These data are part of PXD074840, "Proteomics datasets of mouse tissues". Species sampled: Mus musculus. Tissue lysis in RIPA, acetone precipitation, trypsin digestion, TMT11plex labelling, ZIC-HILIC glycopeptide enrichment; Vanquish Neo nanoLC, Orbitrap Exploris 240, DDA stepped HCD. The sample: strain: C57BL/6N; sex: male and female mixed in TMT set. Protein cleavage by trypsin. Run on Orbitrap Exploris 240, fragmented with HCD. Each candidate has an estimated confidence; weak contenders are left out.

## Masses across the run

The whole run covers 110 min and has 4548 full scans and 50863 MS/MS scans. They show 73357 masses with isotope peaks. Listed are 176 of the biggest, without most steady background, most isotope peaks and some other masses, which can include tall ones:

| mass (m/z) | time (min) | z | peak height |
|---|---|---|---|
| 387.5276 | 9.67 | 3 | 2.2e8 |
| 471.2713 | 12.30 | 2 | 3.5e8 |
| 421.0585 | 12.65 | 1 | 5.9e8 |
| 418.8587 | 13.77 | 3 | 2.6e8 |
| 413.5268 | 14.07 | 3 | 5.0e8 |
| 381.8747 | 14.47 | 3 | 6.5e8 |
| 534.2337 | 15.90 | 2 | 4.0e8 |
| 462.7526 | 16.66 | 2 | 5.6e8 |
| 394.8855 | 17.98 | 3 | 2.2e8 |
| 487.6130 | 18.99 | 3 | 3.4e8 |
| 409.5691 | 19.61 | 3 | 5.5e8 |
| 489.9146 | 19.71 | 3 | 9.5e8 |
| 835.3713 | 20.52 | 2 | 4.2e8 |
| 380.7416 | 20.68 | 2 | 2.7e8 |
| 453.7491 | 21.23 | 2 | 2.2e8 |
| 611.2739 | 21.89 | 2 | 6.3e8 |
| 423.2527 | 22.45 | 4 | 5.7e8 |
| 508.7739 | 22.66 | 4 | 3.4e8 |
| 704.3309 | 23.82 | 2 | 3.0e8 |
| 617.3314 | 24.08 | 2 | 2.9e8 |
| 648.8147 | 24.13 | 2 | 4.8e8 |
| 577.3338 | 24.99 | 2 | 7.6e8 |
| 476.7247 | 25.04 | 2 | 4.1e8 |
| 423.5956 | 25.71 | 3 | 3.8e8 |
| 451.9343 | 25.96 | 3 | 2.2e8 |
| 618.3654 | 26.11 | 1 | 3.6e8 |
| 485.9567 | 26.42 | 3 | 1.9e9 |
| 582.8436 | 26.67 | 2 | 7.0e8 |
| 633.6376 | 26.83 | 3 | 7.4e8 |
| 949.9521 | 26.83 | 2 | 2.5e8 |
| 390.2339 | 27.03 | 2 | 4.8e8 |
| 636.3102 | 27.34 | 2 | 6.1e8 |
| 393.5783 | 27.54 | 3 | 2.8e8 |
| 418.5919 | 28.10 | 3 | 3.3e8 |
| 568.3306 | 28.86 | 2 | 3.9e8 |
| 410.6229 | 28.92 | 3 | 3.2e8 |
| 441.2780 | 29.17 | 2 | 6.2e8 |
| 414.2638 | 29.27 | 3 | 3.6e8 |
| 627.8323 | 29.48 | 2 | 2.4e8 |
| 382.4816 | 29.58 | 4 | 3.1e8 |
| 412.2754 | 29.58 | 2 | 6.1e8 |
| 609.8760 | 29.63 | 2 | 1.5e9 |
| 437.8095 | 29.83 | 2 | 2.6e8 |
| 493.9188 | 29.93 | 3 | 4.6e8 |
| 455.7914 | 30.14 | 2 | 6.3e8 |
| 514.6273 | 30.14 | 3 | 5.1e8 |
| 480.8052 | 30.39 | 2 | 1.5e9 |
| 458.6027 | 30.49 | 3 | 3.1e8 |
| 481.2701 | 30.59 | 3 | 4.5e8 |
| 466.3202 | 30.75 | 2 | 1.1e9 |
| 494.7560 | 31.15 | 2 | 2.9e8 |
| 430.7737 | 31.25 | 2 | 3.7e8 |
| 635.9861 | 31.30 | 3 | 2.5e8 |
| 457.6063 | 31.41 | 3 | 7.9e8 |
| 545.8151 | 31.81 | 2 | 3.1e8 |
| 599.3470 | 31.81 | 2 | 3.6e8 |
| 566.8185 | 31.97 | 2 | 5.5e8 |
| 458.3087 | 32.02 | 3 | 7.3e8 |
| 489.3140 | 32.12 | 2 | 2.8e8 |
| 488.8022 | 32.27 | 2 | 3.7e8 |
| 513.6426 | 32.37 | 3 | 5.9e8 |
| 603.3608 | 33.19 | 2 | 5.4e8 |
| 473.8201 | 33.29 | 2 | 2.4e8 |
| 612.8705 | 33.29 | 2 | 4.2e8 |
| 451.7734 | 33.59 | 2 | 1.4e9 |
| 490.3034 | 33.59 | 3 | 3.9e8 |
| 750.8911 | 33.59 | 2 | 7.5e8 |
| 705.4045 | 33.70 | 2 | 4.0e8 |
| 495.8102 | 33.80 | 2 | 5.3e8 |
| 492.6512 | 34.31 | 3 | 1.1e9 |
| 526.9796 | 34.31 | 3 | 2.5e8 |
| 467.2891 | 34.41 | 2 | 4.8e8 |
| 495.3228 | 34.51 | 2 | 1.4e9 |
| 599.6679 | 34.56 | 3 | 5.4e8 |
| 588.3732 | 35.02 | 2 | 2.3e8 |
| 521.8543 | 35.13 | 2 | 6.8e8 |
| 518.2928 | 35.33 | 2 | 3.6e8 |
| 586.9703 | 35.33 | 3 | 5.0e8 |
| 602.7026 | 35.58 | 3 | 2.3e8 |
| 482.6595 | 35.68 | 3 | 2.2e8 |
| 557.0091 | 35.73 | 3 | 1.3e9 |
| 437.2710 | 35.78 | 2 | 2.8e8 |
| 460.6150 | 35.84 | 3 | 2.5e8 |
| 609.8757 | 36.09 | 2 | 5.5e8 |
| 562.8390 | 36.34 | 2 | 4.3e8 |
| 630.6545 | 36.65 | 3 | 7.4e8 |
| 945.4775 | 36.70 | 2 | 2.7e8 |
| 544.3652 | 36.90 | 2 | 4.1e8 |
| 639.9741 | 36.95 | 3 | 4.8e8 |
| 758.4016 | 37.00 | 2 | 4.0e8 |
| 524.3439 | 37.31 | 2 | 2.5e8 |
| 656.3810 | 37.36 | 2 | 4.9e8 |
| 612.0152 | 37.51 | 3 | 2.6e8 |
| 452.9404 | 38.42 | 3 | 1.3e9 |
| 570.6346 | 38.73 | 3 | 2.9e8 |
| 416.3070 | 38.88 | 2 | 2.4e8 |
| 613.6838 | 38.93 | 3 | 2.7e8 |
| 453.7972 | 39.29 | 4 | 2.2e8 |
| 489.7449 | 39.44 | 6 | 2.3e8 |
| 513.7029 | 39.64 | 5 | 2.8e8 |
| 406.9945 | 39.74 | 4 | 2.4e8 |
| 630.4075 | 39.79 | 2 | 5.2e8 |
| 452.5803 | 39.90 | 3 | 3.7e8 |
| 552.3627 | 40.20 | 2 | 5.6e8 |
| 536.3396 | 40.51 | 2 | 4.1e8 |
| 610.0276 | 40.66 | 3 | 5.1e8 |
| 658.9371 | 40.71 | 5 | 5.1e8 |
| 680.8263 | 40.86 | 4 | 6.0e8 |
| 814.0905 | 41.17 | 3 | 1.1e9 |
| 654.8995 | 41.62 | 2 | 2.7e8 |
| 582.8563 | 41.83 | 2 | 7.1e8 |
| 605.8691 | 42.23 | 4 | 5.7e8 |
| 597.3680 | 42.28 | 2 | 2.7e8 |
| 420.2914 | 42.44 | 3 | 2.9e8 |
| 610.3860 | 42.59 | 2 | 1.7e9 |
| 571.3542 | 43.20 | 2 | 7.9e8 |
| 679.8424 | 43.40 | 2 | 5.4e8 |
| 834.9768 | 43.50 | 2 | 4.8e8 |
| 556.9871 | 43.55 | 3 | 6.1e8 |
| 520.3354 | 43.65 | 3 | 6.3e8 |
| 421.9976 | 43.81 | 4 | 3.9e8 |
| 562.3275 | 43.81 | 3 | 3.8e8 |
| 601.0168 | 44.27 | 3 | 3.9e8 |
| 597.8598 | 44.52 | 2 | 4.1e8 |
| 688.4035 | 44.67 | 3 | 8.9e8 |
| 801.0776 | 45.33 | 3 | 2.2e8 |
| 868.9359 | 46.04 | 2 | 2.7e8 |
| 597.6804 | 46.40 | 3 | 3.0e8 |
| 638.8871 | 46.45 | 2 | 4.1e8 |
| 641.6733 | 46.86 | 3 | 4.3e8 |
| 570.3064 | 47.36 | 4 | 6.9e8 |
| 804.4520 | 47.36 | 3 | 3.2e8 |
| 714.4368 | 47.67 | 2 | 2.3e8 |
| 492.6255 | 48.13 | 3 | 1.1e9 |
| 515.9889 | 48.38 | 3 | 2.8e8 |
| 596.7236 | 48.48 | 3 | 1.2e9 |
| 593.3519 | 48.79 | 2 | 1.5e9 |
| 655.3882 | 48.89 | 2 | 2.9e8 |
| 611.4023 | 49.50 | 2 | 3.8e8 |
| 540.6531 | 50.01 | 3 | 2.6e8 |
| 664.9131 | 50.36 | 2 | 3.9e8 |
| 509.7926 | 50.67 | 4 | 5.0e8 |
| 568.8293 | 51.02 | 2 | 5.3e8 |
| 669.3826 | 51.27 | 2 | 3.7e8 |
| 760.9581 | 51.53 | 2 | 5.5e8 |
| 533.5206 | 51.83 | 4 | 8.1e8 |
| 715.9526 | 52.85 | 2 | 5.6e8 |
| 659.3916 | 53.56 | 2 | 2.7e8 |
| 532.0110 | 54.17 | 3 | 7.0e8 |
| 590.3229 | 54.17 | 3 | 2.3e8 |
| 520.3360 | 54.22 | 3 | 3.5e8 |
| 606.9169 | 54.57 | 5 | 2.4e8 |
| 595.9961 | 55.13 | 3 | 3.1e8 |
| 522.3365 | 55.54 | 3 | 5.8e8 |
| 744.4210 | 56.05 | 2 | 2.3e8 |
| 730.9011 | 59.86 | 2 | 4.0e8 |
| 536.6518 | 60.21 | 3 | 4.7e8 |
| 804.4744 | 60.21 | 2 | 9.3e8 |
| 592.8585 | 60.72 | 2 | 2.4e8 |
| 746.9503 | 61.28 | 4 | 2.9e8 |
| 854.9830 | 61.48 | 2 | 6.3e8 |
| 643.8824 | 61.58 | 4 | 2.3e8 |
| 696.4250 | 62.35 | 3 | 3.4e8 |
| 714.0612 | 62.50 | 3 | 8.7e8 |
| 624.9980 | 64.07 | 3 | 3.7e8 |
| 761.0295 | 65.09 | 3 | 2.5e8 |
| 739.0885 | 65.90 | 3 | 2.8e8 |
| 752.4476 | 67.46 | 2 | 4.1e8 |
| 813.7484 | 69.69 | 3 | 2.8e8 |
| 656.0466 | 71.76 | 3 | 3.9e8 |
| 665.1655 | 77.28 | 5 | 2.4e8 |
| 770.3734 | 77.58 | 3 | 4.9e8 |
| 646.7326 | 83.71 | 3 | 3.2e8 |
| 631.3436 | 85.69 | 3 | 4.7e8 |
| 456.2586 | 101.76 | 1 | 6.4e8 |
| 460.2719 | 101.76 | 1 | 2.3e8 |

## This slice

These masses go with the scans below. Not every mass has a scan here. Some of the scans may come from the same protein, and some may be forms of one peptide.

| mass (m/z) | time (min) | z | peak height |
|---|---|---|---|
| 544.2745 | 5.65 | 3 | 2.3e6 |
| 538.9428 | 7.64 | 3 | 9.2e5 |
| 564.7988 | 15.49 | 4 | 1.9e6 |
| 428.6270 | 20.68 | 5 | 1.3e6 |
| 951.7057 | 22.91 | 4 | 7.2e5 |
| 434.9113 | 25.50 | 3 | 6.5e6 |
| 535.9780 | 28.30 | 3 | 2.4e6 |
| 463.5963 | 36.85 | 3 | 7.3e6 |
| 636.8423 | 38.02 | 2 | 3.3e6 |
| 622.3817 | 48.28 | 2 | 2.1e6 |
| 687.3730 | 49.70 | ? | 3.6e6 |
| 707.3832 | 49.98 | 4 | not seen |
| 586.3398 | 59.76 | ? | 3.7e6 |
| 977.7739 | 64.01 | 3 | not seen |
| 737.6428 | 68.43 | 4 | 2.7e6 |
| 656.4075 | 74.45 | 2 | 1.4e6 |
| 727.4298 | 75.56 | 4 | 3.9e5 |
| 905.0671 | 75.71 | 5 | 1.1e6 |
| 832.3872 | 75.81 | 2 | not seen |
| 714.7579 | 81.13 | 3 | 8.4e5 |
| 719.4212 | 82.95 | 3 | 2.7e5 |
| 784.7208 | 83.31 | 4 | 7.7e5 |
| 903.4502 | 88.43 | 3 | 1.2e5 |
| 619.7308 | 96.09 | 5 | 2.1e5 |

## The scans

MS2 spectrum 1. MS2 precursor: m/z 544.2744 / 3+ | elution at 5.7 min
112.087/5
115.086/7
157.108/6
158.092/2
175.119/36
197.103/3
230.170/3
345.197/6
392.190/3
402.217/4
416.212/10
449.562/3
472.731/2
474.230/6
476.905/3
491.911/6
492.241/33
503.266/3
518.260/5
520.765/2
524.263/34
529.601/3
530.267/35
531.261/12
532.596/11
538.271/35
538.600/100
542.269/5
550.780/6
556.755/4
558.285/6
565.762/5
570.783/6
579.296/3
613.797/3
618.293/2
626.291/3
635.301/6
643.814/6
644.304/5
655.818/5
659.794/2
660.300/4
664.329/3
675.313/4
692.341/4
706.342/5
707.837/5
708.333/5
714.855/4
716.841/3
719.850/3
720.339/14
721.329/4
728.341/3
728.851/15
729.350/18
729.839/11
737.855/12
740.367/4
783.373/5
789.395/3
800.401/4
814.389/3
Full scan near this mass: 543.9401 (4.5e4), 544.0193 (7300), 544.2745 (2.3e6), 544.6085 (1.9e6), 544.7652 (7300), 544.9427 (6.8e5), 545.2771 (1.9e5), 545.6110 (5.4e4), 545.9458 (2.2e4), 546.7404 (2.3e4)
Candidate peptides: {"(+229.16)-DGESGRP(+15.99)GRP(+15.99)GER": "moderate"}
Protein: Collagen alpha-1(III) chain (Col3a1, P08121), if the peptide is right
Explained peaks: 175.12 -> y(1) | 474.23 -> y(4) | 800.40 -> y(7) | 550.78 -> y(10) 2+ | 643.81 -> y(12) 2+ | 345.20 -> b(1) | 402.22 -> b(2) | 531.26 -> b(3) | 618.29 -> b(4) | 675.31 -> b(5) | 416.21 -> b(6) 2+ | 472.73 -> b(7) 2+ | 579.30 -> b(9) 2+ | 664.33 -> b(11) 2+ | 728.85 -> b(12) 2+ | 157.11 -> y(1)-H2O | 158.09 -> y(1)-NH3 | 783.37 -> y(7)-NH3 | 392.19 -> y(7)-NH3 2+ | 542.27 -> y(10)-NH3 2+ | 635.30 -> y(12)-NH3 2+ | 814.39 -> b(6)-NH3 | 492.24 -> b(8)-H2O 2+ | 570.78 -> b(9)-NH3 2+ | 655.82 -> b(11)-NH3 2+ | 719.85 -> b(12)-H2O 2+ | 720.34 -> b(12)-NH3 2+ | 503.27 -> a(3) | 538.27 -> p-H2O 3+ | 538.60 -> p-NH3 3+ | 626.29 -> internal P(+15.99)GRP(+15.99)GE | 112.09 -> imm(R-NH3) | 230.17 -> tag ion | 729.35 -> b(12) 2+ 13C

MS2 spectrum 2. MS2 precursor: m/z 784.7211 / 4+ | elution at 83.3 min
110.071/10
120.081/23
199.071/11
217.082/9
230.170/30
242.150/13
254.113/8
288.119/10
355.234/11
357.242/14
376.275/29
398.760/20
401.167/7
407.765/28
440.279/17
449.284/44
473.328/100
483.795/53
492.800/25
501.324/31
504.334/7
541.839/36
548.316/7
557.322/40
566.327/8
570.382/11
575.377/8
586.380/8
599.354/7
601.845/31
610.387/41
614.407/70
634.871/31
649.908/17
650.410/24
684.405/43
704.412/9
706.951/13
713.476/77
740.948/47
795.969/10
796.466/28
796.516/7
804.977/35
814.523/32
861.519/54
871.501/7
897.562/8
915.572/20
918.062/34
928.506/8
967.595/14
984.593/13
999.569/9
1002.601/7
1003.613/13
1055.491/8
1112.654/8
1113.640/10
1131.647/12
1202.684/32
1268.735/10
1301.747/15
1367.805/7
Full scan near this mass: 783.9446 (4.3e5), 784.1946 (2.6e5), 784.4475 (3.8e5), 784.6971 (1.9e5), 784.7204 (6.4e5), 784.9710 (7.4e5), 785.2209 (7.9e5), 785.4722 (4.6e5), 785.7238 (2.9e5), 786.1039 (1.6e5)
Candidate peptides: {"(+229.16)-TGIIVTTSEAVLLQLVADK(+229.16)DHPK(+229.16)": "very high"}
Protein: Isochorismatase domain-containing protein 1 (Isoc1, Q91V64)
Explained peaks: 376.28 -> y(1) | 473.33 -> y(2) | 610.39 -> y(3) | 541.84 -> y(5) 2+ | 599.35 -> y(6) 2+ | 1268.74 -> y(7) | 634.87 -> y(7) 2+ | 1367.81 -> y(8) | 684.41 -> y(8) 2+ | 740.95 -> y(9) 2+ | 804.98 -> y(10) 2+ | 861.52 -> y(11) 2+ | 918.06 -> y(12) 2+ | 967.60 -> y(13) 2+ | 501.32 -> b(3) | 614.41 -> b(4) | 713.48 -> b(5) | 814.52 -> b(6) | 915.57 -> b(7) | 1002.60 -> b(8) | 1131.65 -> b(9) | 1202.68 -> b(10) | 1301.75 -> b(11) | 795.97 -> y(10)-H2O 2+ | 796.47 -> y(10)-NH3 2+ | 796.52 -> b(6)-H2O | 897.56 -> b(7)-H2O | 984.59 -> b(8)-H2O | 1113.64 -> b(9)-H2O | 199.07 -> internal SE-H2O | 217.08 -> internal SE | 242.15 -> internal LQ | 288.12 -> internal SEA | 355.23 -> internal LLQ | 110.07 -> imm(H) | 230.17 -> tag ion

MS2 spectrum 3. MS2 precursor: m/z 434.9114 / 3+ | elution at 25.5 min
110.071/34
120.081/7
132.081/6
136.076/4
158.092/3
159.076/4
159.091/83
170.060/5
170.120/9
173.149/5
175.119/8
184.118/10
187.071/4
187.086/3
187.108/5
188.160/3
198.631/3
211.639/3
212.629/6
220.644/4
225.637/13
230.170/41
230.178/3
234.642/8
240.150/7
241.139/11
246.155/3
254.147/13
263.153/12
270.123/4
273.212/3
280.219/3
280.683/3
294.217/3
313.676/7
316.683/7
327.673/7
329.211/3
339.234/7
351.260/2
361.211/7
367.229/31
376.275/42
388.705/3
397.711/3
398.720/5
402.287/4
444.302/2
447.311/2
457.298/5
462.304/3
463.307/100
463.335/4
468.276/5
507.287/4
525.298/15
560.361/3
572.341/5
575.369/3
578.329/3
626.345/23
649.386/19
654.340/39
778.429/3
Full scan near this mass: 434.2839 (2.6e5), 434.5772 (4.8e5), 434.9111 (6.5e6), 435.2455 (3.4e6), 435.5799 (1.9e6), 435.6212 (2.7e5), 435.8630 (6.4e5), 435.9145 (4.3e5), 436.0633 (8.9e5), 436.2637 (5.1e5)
Candidate peptides: {"(+229.16)-HTGEWSK(+229.16)": "very high"}
Protein: Collagen alpha-1(III) chain (Col3a1, P08121)
Explained peaks: 376.28 -> y(1) | 463.31 -> y(2) | 649.39 -> y(3) | 778.43 -> y(4) | 367.23 -> b(1) | 184.12 -> b(1) 2+ | 468.28 -> b(2) | 234.64 -> b(2) 2+ | 525.30 -> b(3) | 263.15 -> b(3) 2+ | 654.34 -> b(4) | 327.67 -> b(4) 2+ | 316.68 -> y(3)-NH3 2+ | 225.64 -> b(2)-H2O 2+ | 507.29 -> b(3)-H2O | 254.15 -> b(3)-H2O 2+ | 339.23 -> a(1) | 626.35 -> a(4) | 159.08 -> internal TG | 187.07 -> internal GE | 110.07 -> imm(H) | 159.09 -> imm(W) | 230.17 -> tag ion

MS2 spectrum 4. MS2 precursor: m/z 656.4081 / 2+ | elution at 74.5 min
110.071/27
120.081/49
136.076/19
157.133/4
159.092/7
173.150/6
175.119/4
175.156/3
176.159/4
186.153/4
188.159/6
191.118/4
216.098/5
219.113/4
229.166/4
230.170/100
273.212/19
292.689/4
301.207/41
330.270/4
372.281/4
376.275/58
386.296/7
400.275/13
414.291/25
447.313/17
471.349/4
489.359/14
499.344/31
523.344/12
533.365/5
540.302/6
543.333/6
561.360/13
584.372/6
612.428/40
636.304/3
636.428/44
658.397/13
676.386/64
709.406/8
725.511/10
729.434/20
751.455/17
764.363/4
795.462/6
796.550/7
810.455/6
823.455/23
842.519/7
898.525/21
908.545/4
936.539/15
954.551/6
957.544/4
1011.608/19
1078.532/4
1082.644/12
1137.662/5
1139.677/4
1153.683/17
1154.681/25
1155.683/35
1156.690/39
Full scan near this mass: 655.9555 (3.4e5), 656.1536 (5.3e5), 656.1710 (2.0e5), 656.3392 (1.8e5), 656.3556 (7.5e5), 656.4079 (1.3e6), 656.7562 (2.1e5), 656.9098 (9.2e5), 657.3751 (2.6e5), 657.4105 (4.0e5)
Candidate peptides: {"(+229.16)-ALFDFLK(+229.16)": "very high"}
Protein: Voltage-dependent L-type calcium channel subunit beta-1 (Cacnb1, Q8R3Z5) (or a close relative)
Explained peaks: 376.28 -> y(1) | 489.36 -> y(2) | 636.43 -> y(3) | 751.46 -> y(4) | 898.53 -> y(5) | 1011.61 -> y(6) | 301.21 -> b(1) | 414.29 -> b(2) | 561.36 -> b(3) | 676.39 -> b(4) | 823.46 -> b(5) | 936.54 -> b(6) | 471.35 -> y(2)-H2O | 273.21 -> a(1) | 386.30 -> a(2) | 533.37 -> a(3) | 795.46 -> a(5) | 908.55 -> a(6) | 120.08 -> imm(F) | 230.17 -> tag ion

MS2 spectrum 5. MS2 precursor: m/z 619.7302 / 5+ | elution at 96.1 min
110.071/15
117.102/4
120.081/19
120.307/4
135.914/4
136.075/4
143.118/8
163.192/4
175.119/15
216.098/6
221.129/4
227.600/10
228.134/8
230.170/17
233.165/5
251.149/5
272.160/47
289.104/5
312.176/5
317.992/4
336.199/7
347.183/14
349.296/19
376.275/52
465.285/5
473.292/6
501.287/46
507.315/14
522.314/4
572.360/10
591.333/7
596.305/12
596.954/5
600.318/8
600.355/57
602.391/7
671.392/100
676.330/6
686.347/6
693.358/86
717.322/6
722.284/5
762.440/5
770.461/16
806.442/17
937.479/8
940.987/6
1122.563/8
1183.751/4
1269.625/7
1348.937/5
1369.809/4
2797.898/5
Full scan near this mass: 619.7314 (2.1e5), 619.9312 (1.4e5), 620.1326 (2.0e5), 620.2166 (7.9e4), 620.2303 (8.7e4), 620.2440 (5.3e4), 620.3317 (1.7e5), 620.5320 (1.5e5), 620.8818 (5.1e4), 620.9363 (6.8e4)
Candidate peptides: {"(+229.16)-AAEVAVQSGATFITHLFNAMLPFHHR": "very high"}
Protein: N-acetylglucosamine-6-phosphate deacetylase (Amdhd2, Q8JZV7)
Explained peaks: 175.12 -> y(1) | 312.18 -> y(2) | 596.31 -> y(4) | 693.36 -> y(5) | 347.18 -> y(5) 2+ | 806.44 -> y(6) | 937.48 -> y(7) | 1122.56 -> y(9) | 1269.63 -> y(10) | 940.99 -> y(15) 2+ | 501.29 -> b(3) | 600.36 -> b(4) | 671.39 -> b(5) | 770.46 -> b(6) | 676.33 -> y(5)-NH3 | 473.29 -> a(3) | 572.36 -> a(4) | 216.10 -> internal QS | 228.13 -> internal VQ | 251.15 -> internal HL | 465.29 -> internal ITHL | 110.07 -> imm(H) | 120.08 -> imm(F) | 230.17 -> tag ion

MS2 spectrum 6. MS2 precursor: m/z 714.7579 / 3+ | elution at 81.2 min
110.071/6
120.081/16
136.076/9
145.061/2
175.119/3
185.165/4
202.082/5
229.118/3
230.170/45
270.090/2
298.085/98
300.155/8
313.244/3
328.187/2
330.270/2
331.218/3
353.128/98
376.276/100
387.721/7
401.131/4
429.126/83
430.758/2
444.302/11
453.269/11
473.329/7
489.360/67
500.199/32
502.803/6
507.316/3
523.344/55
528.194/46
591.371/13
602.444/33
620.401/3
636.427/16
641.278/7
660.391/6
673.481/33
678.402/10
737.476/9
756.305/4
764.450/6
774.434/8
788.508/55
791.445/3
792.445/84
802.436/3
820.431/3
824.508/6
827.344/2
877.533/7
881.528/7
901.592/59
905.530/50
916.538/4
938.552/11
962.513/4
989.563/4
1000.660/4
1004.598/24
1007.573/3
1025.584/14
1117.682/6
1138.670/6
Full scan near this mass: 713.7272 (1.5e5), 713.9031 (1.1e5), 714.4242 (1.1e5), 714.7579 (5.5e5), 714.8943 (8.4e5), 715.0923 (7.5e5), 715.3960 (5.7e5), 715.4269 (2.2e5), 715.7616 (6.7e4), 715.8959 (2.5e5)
Candidate peptides: {"(+229.16)-TLFSNIVLSGGSTLFK(+229.16)": "very high"}
Protein: Alpha-centractin (Actr1a, P61164) (or a close relative)
Explained peaks: 376.28 -> y(1) | 523.34 -> y(2) | 636.43 -> y(3) | 737.48 -> y(4) | 824.51 -> y(5) | 881.53 -> y(6) | 938.55 -> y(7) | 1025.58 -> y(8) | 1138.67 -> y(9) | 331.22 -> b(1) | 444.30 -> b(2) | 591.37 -> b(3) | 678.40 -> b(4) | 792.45 -> b(5) | 905.53 -> b(6) | 1004.60 -> b(7) | 1117.68 -> b(8) | 1007.57 -> y(8)-H2O | 660.39 -> b(4)-H2O | 774.43 -> b(5)-H2O | 764.45 -> a(5) | 877.53 -> a(6) | 202.08 -> internal SGG | 120.08 -> imm(F) | 230.17 -> tag ion

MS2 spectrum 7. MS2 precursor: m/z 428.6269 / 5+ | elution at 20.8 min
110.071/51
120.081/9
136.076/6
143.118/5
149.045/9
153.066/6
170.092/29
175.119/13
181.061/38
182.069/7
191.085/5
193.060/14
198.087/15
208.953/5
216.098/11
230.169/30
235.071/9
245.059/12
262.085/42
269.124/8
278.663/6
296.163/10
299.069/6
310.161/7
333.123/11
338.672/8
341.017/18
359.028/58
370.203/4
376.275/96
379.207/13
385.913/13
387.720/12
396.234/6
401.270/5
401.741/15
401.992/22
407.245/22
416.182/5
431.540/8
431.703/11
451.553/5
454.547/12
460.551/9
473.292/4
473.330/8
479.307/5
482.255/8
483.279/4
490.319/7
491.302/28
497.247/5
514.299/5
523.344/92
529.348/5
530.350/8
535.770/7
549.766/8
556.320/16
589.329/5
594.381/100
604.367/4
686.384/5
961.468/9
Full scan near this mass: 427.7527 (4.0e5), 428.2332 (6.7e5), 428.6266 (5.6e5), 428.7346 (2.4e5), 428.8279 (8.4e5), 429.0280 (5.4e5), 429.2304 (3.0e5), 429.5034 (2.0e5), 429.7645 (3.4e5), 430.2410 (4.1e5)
Candidate peptides: unidentified

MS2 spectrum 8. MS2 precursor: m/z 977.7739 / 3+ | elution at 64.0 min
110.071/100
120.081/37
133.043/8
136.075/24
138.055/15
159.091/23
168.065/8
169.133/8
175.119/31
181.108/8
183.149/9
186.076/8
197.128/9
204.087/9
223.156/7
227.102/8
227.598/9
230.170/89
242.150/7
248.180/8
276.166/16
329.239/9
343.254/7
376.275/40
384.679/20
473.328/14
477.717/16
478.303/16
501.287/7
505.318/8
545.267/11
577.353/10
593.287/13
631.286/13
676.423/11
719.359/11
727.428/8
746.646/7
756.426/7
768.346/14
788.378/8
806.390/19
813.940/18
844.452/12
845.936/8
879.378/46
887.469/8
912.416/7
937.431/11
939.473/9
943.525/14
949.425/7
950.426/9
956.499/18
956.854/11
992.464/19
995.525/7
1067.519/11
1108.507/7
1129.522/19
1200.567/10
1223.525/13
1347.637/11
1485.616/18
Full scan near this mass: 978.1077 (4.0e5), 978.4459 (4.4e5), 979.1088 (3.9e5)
Candidate peptides: {"(+229.16)-VGDSMSMGNDFDVFAHIGNDTSETR": "very high"}
Protein: Protein-glutamine gamma-glutamyltransferase 2 (Tgm2, P21981)
Explained peaks: 175.12 -> y(1) | 276.17 -> y(2) | 593.29 -> y(5) | 879.38 -> y(8) | 992.46 -> y(9) | 1129.52 -> y(10) | 1200.57 -> y(11) | 1347.64 -> y(12) | 912.42 -> y(16) 2+ | 329.24 -> b(1) | 501.29 -> b(3) | 719.36 -> b(5) | 806.39 -> b(6) | 937.43 -> b(7) | 1223.53 -> b(10) | 1485.62 -> b(12) | 788.38 -> b(6)-H2O | 110.07 -> imm(H) | 120.08 -> imm(F) | 230.17 -> tag ion

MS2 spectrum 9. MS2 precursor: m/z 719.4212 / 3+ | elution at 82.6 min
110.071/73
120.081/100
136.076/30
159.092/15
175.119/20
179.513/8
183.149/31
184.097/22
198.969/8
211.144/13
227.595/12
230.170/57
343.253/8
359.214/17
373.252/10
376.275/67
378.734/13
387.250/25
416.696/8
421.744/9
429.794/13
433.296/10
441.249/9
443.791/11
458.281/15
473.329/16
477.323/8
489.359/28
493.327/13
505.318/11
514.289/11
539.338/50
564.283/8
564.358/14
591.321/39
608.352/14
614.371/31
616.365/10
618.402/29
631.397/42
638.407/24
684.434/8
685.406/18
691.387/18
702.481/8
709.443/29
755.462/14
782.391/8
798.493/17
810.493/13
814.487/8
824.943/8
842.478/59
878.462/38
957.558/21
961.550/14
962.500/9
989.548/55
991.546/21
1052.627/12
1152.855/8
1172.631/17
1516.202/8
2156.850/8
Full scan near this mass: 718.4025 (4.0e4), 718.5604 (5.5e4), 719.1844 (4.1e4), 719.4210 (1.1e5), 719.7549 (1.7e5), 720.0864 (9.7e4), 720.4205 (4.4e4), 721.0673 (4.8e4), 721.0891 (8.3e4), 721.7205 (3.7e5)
Candidate peptides: {"(+229.16)-IWSFDLLSPLHELK(+229.16)": "very high"}
Protein: Apoptotic protease-activating factor 1 (Apaf1, O88879)
Explained peaks: 376.28 -> y(1) | 489.36 -> y(2) | 618.40 -> y(3) | 755.46 -> y(4) | 1052.63 -> y(7) | 343.25 -> b(1) | 616.37 -> b(3) | 878.46 -> b(5) | 991.55 -> b(6) | 110.07 -> imm(H) | 120.08 -> imm(F) | 159.09 -> imm(W) | 230.17 -> tag ion

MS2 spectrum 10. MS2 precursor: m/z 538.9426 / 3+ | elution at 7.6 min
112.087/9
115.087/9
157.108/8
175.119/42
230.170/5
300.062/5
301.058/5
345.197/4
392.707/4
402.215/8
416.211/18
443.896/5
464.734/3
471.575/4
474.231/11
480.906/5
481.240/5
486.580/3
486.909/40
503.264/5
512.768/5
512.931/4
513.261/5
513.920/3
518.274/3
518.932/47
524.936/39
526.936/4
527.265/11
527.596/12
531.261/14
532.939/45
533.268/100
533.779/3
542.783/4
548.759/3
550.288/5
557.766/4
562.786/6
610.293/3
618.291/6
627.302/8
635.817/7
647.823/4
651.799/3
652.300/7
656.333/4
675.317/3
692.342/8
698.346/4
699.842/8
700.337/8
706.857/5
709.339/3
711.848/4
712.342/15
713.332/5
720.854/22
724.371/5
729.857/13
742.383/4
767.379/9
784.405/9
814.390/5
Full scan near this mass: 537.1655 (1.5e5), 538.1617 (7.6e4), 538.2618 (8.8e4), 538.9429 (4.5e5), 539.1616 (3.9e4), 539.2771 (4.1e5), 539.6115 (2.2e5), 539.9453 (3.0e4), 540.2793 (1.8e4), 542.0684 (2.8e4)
Candidate peptides: {"(+229.16)-DGESGRPGRP(+15.99)GER": "moderate"}
Protein: Collagen alpha-1(III) chain (Col3a1, P08121), if the peptide is right
Explained peaks: 175.12 -> y(1) | 474.23 -> y(4) | 784.41 -> y(7) | 392.71 -> y(7) 2+ | 542.78 -> y(10) 2+ | 635.82 -> y(12) 2+ | 345.20 -> b(1) | 402.22 -> b(2) | 531.26 -> b(3) | 618.29 -> b(4) | 675.32 -> b(5) | 416.21 -> b(6) 2+ | 464.73 -> b(7) 2+ | 656.33 -> b(11) 2+ | 720.85 -> b(12) 2+ | 157.11 -> y(1)-H2O | 767.38 -> y(7)-NH3 | 533.78 -> y(10)-H2O 2+ | 627.30 -> y(12)-NH3 2+ | 814.39 -> b(6)-NH3 | 562.79 -> b(9)-NH3 2+ | 647.82 -> b(11)-NH3 2+ | 711.85 -> b(12)-H2O 2+ | 712.34 -> b(12)-NH3 2+ | 503.26 -> a(3) | 532.94 -> p-H2O 3+ | 533.27 -> p-NH3 3+ | 610.29 -> internal PGRP(+15.99)GE | 112.09 -> imm(R-NH3) | 230.17 -> tag ion

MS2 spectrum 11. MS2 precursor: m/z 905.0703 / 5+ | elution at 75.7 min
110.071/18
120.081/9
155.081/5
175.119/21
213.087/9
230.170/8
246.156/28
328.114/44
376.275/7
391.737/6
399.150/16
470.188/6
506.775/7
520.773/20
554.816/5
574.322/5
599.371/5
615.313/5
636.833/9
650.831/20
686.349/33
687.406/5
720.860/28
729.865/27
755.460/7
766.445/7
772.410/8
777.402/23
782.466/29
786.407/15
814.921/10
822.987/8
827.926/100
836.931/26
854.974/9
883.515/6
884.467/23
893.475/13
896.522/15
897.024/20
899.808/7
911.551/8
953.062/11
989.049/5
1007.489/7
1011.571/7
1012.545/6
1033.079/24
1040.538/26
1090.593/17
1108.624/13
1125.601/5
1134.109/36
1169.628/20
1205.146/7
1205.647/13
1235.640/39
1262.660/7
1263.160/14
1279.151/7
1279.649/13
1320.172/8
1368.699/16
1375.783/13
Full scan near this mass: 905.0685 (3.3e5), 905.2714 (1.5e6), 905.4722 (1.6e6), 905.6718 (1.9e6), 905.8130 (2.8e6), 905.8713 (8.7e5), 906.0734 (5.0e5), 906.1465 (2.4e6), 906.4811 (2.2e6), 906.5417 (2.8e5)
Candidate peptides: {"(+229.16)-AMAALTDHPYASLTLPDDAASDC(+57.02)LFLRPGLPGATPFLLHR": "very high"}
Protein: Putative hydrolase DDAH2 (Ddah2, Q99LD8)
Explained peaks: 175.12 -> y(1) | 782.47 -> y(6) | 391.74 -> y(6) 2+ | 883.52 -> y(7) | 1011.57 -> y(9) | 1108.62 -> y(10) | 554.82 -> y(10) 2+ | 1375.78 -> y(13) | 766.45 -> y(14) 2+ | 822.99 -> y(15) 2+ | 896.52 -> y(16) 2+ | 953.06 -> y(17) 2+ | 1033.08 -> y(18) 2+ | 1090.59 -> y(19) 2+ | 1134.11 -> y(20) 2+ | 1169.63 -> y(21) 2+ | 1205.15 -> y(22) 2+ | 1262.66 -> y(23) 2+ | 1320.17 -> y(24) 2+ | 1368.70 -> y(25) 2+ | 574.32 -> b(4) | 687.41 -> b(5) | 1040.54 -> b(8) | 520.77 -> b(8) 2+ | 650.83 -> b(10) 2+ | 686.35 -> b(11) 2+ | 729.87 -> b(12) 2+ | 786.41 -> b(13) 2+ | 836.93 -> b(14) 2+ | 893.48 -> b(15) 2+ | 1279.65 -> b(35) 3+ | 1125.60 -> y(20)-NH3 2+ | 720.86 -> b(12)-H2O 2+ | 777.40 -> b(13)-H2O 2+ | 827.93 -> b(14)-H2O 2+ | 884.47 -> b(15)-H2O 2+ | 1012.55 -> a(8) | 155.08 -> internal PG | 213.09 -> internal PD | 328.11 -> internal PDD | 399.15 -> internal PDDA | 470.19 -> internal PDDAA | 110.07 -> imm(H) | 120.08 -> imm(F) | 230.17 -> tag ion | 897.02 -> y(16) 2+ 13C | 1205.65 -> y(22) 2+ 13C | 1263.16 -> y(23) 2+ 13C

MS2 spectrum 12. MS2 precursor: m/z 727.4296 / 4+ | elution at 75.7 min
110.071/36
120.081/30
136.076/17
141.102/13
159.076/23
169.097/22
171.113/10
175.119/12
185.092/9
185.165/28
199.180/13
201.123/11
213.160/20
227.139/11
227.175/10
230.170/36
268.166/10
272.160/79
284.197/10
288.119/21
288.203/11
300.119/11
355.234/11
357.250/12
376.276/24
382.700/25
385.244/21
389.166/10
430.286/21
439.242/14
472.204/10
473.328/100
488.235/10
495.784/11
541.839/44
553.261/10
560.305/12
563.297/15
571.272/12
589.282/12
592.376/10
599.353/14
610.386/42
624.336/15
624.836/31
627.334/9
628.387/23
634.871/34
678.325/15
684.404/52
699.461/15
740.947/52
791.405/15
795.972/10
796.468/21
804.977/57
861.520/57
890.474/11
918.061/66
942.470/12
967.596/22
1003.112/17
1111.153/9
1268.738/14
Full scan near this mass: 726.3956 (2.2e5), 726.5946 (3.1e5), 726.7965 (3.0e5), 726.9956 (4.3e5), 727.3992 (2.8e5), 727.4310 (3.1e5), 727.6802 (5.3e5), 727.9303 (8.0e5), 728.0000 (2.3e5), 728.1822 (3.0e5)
Relative to scan 2, the neutral mass is about 229.17 Da lighter. Recurring here: scan 2's y(7), y(7) 2+, y(8) 2+, y(9) 2+, y(10) 2+, y(11) 2+, y(12) 2+ and y(13) 2+. Shifted by that mass: that scan's b(3) to 272.16, b(4) to 385.24.
Candidate peptides: {"TGIIVTTSEAVLLQLVADK(+229.16)DHPK(+229.16)": "very high"}
Protein: Isochorismatase domain-containing protein 1 (Isoc1, Q91V64)
Explained peaks: 376.28 -> y(1) | 473.33 -> y(2) | 610.39 -> y(3) | 541.84 -> y(5) 2+ | 599.35 -> y(6) 2+ | 1268.74 -> y(7) | 634.87 -> y(7) 2+ | 684.40 -> y(8) 2+ | 740.95 -> y(9) 2+ | 804.98 -> y(10) 2+ | 861.52 -> y(11) 2+ | 918.06 -> y(12) 2+ | 967.60 -> y(13) 2+ | 1003.11 -> y(14) 2+ | 1111.15 -> y(16) 2+ | 159.08 -> b(2) | 272.16 -> b(3) | 385.24 -> b(4) | 592.38 -> y(3)-H2O | 795.97 -> y(10)-H2O 2+ | 796.47 -> y(10)-NH3 2+ | 357.25 -> a(4) | 171.11 -> internal GI | 185.17 -> internal IV-CO | 199.18 -> internal II-CO | 201.12 -> internal VT | 213.16 -> internal IV | 227.18 -> internal II | 284.20 -> internal GII | 288.12 -> internal SEA | 355.23 -> internal LLQ | 389.17 -> internal TSEA | 110.07 -> imm(H) | 230.17 -> tag ion

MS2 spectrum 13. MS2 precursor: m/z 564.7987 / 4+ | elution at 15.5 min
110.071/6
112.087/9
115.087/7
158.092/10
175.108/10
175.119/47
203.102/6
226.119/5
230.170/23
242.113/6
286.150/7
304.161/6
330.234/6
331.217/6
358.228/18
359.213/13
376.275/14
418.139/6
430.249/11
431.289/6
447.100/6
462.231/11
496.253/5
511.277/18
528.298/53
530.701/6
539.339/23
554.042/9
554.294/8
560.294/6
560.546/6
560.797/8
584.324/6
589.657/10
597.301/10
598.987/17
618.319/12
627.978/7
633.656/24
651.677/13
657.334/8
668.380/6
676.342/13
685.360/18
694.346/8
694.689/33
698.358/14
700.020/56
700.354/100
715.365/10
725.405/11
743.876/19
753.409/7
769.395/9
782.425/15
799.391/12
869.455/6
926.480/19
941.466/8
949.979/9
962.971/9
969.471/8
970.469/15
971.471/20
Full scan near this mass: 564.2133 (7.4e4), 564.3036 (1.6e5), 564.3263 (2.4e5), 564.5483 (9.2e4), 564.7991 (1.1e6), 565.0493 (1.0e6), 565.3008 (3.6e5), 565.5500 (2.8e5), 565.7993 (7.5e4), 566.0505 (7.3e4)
Candidate peptides: unknown

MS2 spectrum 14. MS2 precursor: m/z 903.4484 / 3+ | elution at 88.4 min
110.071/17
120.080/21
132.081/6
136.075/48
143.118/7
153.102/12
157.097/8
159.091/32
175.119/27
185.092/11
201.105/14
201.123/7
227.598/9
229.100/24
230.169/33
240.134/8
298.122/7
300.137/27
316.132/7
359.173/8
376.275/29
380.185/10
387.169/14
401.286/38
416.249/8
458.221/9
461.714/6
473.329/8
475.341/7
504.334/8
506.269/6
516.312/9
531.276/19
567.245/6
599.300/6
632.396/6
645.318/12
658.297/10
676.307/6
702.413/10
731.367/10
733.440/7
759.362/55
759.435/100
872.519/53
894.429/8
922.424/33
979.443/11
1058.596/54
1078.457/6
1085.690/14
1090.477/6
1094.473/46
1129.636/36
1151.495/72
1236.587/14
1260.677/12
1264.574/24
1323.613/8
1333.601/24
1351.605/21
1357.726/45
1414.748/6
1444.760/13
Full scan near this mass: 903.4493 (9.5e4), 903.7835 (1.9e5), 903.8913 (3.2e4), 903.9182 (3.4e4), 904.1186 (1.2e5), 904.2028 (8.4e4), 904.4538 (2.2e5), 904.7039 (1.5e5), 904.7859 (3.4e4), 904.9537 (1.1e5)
Candidate peptides: {"(+229.16)-WDNNYGDGISPMAWIGSVDILR": "very high"}
Protein: Protein-glutamine gamma-glutamyltransferase 2 (Tgm2, P21981)
Explained peaks: 175.12 -> y(1) | 401.29 -> y(3) | 516.31 -> y(4) | 702.41 -> y(6) | 759.44 -> y(7) | 872.52 -> y(8) | 1058.60 -> y(9) | 1129.64 -> y(10) | 1260.68 -> y(11) | 1357.73 -> y(12) | 1444.76 -> y(13) | 416.25 -> b(1) | 531.28 -> b(2) | 645.32 -> b(3) | 759.36 -> b(4) | 922.42 -> b(5) | 979.44 -> b(6) | 1094.47 -> b(7) | 1151.50 -> b(8) | 1264.57 -> b(9) | 1351.61 -> b(10) | 1333.60 -> b(10)-H2O | 731.37 -> a(4) | 894.43 -> a(5) | 1236.59 -> a(9) | 1323.61 -> a(10) | 157.10 -> internal SP-CO | 185.09 -> internal SP | 201.11 -> internal PM-CO | 201.12 -> internal IS | 229.10 -> internal PM | 298.12 -> internal SPM-H2O | 300.14 -> internal PMA | 316.13 -> internal SPM | 387.17 -> internal SPMA | 599.30 -> internal PMAWI | 136.08 -> imm(Y) | 159.09 -> imm(W) | 230.17 -> tag ion

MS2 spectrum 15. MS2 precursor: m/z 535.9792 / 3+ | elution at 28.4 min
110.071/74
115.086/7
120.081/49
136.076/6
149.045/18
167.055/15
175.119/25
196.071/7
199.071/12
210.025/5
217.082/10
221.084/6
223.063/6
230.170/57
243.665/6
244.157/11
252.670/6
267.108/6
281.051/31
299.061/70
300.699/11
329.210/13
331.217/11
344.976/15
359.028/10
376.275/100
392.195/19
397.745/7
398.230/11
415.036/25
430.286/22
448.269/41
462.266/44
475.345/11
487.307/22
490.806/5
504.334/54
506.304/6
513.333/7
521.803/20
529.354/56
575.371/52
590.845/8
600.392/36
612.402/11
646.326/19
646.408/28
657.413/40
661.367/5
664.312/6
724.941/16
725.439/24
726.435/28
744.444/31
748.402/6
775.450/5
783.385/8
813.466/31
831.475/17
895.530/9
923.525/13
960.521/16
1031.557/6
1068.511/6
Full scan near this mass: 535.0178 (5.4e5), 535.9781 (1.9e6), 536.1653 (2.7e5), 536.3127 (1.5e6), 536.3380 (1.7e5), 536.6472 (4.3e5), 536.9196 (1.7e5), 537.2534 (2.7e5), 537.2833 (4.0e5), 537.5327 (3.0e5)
Candidate peptides: {"(+229.16)-TVVAGSSEAAQK(+229.16)": "very high"}
Protein: Putative hydrolase DDAH2 (Ddah2, Q99LD8)
Explained peaks: 376.28 -> y(1) | 504.33 -> y(2) | 252.67 -> y(2) 2+ | 575.37 -> y(3) | 646.41 -> y(4) | 775.45 -> y(5) | 331.22 -> b(1) | 430.29 -> b(2) | 529.35 -> b(3) | 600.39 -> b(4) | 657.41 -> b(5) | 744.44 -> b(6) | 831.48 -> b(7) | 960.52 -> b(8) | 1031.56 -> b(9) | 487.31 -> y(2)-NH3 | 244.16 -> y(2)-NH3 2+ | 726.44 -> b(6)-H2O | 813.47 -> b(7)-H2O | 199.07 -> internal SE-H2O | 217.08 -> internal SE | 230.17 -> tag ion

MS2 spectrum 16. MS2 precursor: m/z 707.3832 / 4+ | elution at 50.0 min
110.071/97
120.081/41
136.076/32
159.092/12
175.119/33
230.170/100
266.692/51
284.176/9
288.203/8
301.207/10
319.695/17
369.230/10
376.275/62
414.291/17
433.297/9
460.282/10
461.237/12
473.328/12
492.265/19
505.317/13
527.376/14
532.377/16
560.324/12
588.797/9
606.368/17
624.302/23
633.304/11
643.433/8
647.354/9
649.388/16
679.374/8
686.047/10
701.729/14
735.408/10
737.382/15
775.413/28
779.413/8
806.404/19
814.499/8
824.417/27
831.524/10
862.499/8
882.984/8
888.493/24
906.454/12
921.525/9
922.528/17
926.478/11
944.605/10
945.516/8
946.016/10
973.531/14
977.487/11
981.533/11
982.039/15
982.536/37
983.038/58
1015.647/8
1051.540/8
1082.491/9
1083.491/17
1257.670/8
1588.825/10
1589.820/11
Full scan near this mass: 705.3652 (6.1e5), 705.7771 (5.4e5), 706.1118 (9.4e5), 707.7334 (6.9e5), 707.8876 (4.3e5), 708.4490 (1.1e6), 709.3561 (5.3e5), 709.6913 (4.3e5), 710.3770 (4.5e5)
Candidate peptides: {"(+229.16)-AC(+57.02)YLSINPQK(+229.16)DETLETEK(+229.16)": "very high"}
Protein: Alpha-centractin (Actr1a, P61164)
Explained peaks: 376.28 -> y(1) | 505.32 -> y(2) | 606.37 -> y(3) | 735.41 -> y(4) | 888.49 -> y(11) 2+ | 945.52 -> y(12) 2+ | 301.21 -> b(1) | 461.24 -> b(2) | 624.30 -> b(3) | 737.38 -> b(4) | 824.42 -> b(5) | 1051.54 -> b(7) | 588.80 -> y(8)-NH3 2+ | 806.40 -> b(5)-H2O | 136.08 -> imm(Y) | 230.17 -> tag ion | 946.02 -> y(12) 2+ 13C

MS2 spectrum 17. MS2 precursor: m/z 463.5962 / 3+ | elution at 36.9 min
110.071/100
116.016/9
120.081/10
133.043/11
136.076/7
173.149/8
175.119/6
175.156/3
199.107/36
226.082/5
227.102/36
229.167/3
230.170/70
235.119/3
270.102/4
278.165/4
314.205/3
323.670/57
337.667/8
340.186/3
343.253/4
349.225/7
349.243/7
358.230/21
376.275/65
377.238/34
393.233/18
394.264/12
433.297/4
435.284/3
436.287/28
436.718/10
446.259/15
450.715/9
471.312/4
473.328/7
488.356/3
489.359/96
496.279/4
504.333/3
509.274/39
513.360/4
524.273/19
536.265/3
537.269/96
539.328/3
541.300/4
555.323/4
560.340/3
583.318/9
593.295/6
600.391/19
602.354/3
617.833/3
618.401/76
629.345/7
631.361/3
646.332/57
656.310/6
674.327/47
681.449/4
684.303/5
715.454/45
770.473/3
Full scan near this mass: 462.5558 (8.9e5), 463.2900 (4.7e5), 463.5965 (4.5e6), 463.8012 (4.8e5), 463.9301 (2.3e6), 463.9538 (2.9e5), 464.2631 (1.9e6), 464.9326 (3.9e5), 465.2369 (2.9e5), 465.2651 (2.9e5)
Candidate peptides: {"(+229.16)-FC(+57.02)HPELK(+229.16)": "very high"}
Protein: Collagen alpha-1(III) chain (Col3a1, P08121)
Explained peaks: 376.28 -> y(1) | 489.36 -> y(2) | 618.40 -> y(3) | 715.45 -> y(4) | 358.23 -> y(4) 2+ | 377.24 -> b(1) | 537.27 -> b(2) | 674.33 -> b(3) | 337.67 -> b(3) 2+ | 450.72 -> b(5) 2+ | 600.39 -> y(3)-H2O | 349.23 -> y(4)-H2O 2+ | 656.31 -> b(3)-H2O | 349.24 -> a(1) | 509.27 -> a(2) | 646.33 -> a(3) | 199.11 -> internal PE-CO | 227.10 -> internal PE | 235.12 -> internal HP | 340.19 -> internal PEL | 110.07 -> imm(H) | 120.08 -> imm(F) | 133.04 -> imm(C(cam)) | 230.17 -> tag ion

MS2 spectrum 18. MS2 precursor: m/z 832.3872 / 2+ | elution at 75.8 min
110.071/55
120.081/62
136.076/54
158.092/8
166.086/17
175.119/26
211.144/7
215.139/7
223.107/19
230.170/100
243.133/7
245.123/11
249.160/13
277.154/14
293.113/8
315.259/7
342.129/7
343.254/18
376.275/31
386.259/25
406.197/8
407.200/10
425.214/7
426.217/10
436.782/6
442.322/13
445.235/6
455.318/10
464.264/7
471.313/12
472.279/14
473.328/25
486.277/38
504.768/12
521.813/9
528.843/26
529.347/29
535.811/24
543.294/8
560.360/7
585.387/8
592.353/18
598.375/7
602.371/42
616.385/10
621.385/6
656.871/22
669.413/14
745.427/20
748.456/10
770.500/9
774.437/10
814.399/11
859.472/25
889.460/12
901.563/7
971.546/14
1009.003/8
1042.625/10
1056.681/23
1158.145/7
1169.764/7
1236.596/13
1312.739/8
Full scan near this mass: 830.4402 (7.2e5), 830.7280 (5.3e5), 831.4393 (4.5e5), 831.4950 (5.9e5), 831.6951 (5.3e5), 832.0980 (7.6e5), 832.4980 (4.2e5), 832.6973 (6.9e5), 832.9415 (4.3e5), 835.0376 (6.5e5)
Candidate peptides: no reliable match

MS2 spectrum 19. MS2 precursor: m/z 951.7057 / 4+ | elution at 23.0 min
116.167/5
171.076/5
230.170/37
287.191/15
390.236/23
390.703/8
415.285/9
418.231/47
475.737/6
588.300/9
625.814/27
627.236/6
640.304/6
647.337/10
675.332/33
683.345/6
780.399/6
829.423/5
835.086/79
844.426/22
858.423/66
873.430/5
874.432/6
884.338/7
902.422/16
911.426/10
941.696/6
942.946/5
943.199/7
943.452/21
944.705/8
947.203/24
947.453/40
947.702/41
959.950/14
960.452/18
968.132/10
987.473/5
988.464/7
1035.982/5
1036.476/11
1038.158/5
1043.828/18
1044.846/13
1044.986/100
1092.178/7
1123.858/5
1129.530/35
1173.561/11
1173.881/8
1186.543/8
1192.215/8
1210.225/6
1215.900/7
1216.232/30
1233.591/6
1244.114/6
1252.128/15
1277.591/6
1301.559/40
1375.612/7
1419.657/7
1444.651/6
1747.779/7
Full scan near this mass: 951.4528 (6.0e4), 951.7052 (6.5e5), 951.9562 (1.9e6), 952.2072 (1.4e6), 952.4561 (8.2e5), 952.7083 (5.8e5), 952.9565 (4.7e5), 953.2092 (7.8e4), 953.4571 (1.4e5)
Candidate peptides: {"(+229.16)-GMP(+15.99)GSP(+15.99)GGP(+15.99)GNDGK(+229.16)P(+15.99)GPP(+15.99)GSQGESGRP(+15.99)GPP(+15.99)GPSGPR": "low"}
Protein: Collagen alpha-1(III) chain (Col3a1, P08121), if the peptide is right
Explained peaks: 683.35 -> y(7) | 780.40 -> y(8) | 390.70 -> y(8) 2+ | 475.74 -> y(10) 2+ | 625.81 -> y(13) 2+ | 911.43 -> y(19) 2+ | 959.95 -> y(20) 2+ | 640.30 -> y(20) 3+ | 988.46 -> y(21) 2+ | 1044.99 -> y(22) 2+ | 1252.13 -> y(24) 2+ | 835.09 -> y(24) 3+ | 873.43 -> y(25) 3+ | 968.13 -> y(28) 3+ | 1043.83 -> y(31) 3+ | 1129.53 -> y(34) 3+ | 287.19 -> b(1) | 418.23 -> b(2) | 588.30 -> b(4) | 675.33 -> b(5) | 902.42 -> b(8) | 1186.54 -> b(11) | 1301.56 -> b(12) | 858.42 -> b(14) 2+ | 943.45 -> b(16) 2+ | 1277.59 -> b(23) 2+ | 1233.59 -> y(13)-NH3 | 1419.66 -> y(15)-NH3 | 1035.98 -> y(22)-H2O 2+ | 1036.48 -> y(22)-NH3 2+ | 390.24 -> a(2) | 647.34 -> a(5) | 874.43 -> a(8) | 947.20 -> p-H2O 4+ | 947.45 -> p-NH3 4+ | 171.08 -> internal P(+15.99)G | 415.29 -> internal GK(+229.16) | 230.17 -> tag ion | 947.70 -> p-NH3 4+ 13C | 960.45 -> y(20) 2+ 13C

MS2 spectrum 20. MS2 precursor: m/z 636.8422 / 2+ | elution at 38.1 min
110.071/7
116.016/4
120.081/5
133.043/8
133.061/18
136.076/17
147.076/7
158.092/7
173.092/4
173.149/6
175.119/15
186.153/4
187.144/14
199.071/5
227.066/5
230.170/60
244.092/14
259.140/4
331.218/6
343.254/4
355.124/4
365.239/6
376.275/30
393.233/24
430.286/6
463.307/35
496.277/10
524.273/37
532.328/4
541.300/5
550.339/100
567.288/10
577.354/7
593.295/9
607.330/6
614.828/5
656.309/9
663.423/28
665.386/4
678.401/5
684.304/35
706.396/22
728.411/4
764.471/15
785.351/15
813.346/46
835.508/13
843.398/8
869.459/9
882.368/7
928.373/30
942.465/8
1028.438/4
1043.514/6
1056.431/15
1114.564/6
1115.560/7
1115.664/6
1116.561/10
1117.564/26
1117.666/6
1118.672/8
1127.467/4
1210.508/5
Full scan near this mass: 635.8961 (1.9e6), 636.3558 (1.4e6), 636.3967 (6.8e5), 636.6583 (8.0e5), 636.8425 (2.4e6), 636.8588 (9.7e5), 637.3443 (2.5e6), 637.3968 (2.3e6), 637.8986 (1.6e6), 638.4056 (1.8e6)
Candidate peptides: {"(+229.16)-TVFEYQTR": "high"}
Protein: Collagen alpha-1(III) chain (Col3a1, P08121)
Explained peaks: 175.12 -> y(1) | 567.29 -> y(4) | 843.40 -> y(6) | 942.47 -> y(7) | 331.22 -> b(1) | 430.29 -> b(2) | 577.35 -> b(3) | 706.40 -> b(4) | 869.46 -> b(5) | 158.09 -> y(1)-NH3 | 259.14 -> y(2)-NH3 | 678.40 -> a(4) | 120.08 -> imm(F) | 136.08 -> imm(Y) | 230.17 -> tag ion

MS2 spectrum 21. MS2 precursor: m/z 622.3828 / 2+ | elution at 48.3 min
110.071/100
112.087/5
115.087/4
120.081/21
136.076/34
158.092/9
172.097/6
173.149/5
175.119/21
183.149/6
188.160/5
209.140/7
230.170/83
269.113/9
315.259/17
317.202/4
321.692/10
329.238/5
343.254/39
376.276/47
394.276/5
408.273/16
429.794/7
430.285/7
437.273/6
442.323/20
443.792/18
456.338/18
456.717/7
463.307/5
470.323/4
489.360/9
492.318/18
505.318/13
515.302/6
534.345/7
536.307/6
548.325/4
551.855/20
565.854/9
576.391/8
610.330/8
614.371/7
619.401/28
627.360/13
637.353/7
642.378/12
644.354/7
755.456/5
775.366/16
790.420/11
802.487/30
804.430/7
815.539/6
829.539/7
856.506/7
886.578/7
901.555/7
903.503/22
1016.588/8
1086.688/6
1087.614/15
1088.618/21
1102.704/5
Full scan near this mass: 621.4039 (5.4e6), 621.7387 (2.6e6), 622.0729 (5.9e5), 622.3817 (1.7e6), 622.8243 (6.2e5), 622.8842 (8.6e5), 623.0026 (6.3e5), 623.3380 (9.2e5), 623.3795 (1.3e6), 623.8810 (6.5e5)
Candidate peptides: none found

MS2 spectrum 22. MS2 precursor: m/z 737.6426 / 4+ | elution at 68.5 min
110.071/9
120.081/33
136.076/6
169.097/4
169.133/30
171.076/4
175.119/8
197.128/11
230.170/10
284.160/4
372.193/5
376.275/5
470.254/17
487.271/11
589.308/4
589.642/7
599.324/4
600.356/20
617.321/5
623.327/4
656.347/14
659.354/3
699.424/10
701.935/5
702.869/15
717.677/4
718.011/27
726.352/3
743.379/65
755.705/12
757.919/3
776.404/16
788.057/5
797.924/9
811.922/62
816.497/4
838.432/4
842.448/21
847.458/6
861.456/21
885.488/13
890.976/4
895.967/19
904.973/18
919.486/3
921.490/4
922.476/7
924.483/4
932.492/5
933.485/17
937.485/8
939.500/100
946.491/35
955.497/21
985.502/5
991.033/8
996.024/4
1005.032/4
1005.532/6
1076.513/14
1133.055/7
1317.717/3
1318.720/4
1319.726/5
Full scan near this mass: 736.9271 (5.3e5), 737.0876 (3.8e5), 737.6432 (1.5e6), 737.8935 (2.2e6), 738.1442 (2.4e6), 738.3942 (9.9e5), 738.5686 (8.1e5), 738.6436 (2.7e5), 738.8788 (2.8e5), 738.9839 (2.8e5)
Candidate peptides: {"(+229.16)-GAEIVADTFRDFAVSTVPVSGSSHLR": "very high"}
Protein: Putative hydrolase DDAH2 (Ddah2, Q99LD8)
Explained peaks: 175.12 -> y(1) | 599.32 -> y(5) | 656.35 -> y(6) | 743.38 -> y(7) | 372.19 -> y(7) 2+ | 842.45 -> y(8) | 939.50 -> y(9) | 470.25 -> y(9) 2+ | 487.27 -> b(3) | 600.36 -> b(4) | 699.42 -> b(5) | 885.49 -> b(7) | 702.87 -> b(11) 2+ | 776.40 -> b(12) 2+ | 811.92 -> b(13) 2+ | 861.46 -> b(14) 2+ | 904.97 -> b(15) 2+ | 955.50 -> b(16) 2+ | 1005.03 -> b(17) 2+ | 726.35 -> y(7)-NH3 | 921.49 -> y(9)-H2O | 922.48 -> y(9)-NH3 | 895.97 -> b(15)-H2O 2+ | 946.49 -> b(16)-H2O 2+ | 996.02 -> b(17)-H2O 2+ | 169.13 -> internal VP-CO | 197.13 -> internal VP | 284.16 -> internal PVS | 110.07 -> imm(H) | 120.08 -> imm(F) | 230.17 -> tag ion | 1005.53 -> b(17) 2+ 13C

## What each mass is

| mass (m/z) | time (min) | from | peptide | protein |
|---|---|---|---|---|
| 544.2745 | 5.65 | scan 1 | (+229.16)-DGESGRP(+15.99)GRP(+15.99)GER (uncertain) | Col3a1, if the peptide is right |
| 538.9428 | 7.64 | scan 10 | (+229.16)-DGESGRPGRP(+15.99)GER (uncertain) | Col3a1, if the peptide is right |
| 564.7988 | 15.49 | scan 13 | no label | - |
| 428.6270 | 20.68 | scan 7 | no label | - |
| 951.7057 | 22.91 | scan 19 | (+229.16)-GMP(+15.99)GSP(+15.99)GGP(+15.99)GNDGK(+229.16)P(+15.99)GPP(+15.99)GSQGESGRP(+15.99)GPP(+15.99)GPSGPR (only a guess) | Col3a1, if the peptide is right |
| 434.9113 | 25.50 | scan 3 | (+229.16)-HTGEWSK(+229.16) | Col3a1 |
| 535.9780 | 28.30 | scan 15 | (+229.16)-TVVAGSSEAAQK(+229.16) | Ddah2 |
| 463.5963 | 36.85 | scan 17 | (+229.16)-FC(+57.02)HPELK(+229.16) | Col3a1 |
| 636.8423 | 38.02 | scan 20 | (+229.16)-TVFEYQTR | Col3a1 |
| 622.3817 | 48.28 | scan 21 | no label | - |
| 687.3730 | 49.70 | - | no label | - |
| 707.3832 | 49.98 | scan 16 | (+229.16)-AC(+57.02)YLSINPQK(+229.16)DETLETEK(+229.16) | Actr1a |
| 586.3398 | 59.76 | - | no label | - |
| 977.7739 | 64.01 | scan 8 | (+229.16)-VGDSMSMGNDFDVFAHIGNDTSETR | Tgm2 |
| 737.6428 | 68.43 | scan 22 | (+229.16)-GAEIVADTFRDFAVSTVPVSGSSHLR | Ddah2 |
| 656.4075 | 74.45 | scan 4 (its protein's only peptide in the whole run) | (+229.16)-ALFDFLK(+229.16) | Cacnb1 (or a close relative) (rests on one peptide) |
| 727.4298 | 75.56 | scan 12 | TGIIVTTSEAVLLQLVADK(+229.16)DHPK(+229.16) | Isoc1 |
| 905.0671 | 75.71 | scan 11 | (+229.16)-AMAALTDHPYASLTLPDDAASDC(+57.02)LFLRPGLPGATPFLLHR | Ddah2 |
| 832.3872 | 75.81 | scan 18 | no label | - |
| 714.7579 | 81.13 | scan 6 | (+229.16)-TLFSNIVLSGGSTLFK(+229.16) | Actr1a (or a close relative) |
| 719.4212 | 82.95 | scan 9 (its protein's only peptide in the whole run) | (+229.16)-IWSFDLLSPLHELK(+229.16) | Apaf1 (rests on one peptide) |
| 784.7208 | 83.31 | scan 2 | (+229.16)-TGIIVTTSEAVLLQLVADK(+229.16)DHPK(+229.16) | Isoc1 |
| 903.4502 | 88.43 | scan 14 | (+229.16)-WDNNYGDGISPMAWIGSVDILR | Tgm2 |
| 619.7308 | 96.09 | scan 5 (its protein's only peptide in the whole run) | (+229.16)-AAEVAVQSGATFITHLFNAMLPFHHR | Amdhd2 (rests on one peptide) |

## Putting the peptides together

- Scans 3, 17 and 20: 3 peptides of Collagen alpha-1(III) chain (Col3a1, P08121). These scans cover residues 1265-1271 and 1418-1432 of its 1464 residues. Scans 1, 10 and 19 may belong here too.
- Scans 6 and 16: 2 peptides of Alpha-centractin (Actr1a, P61164). These scans cover residues 221-238 and 293-308 of its 376 residues. 1 of the peptides could also come from a close relative.
- Scans 8 and 14: 2 peptides of Protein-glutamine gamma-glutamyltransferase 2 (Tgm2, P21981). These scans cover residues 241-262 and 479-503 of its 686 residues.
- Scans 11, 15 and 22: 3 peptides of Putative hydrolase DDAH2 (Ddah2, Q99LD8). These scans cover residues 148-173, 183-194 and 198-237 of its 285 residues.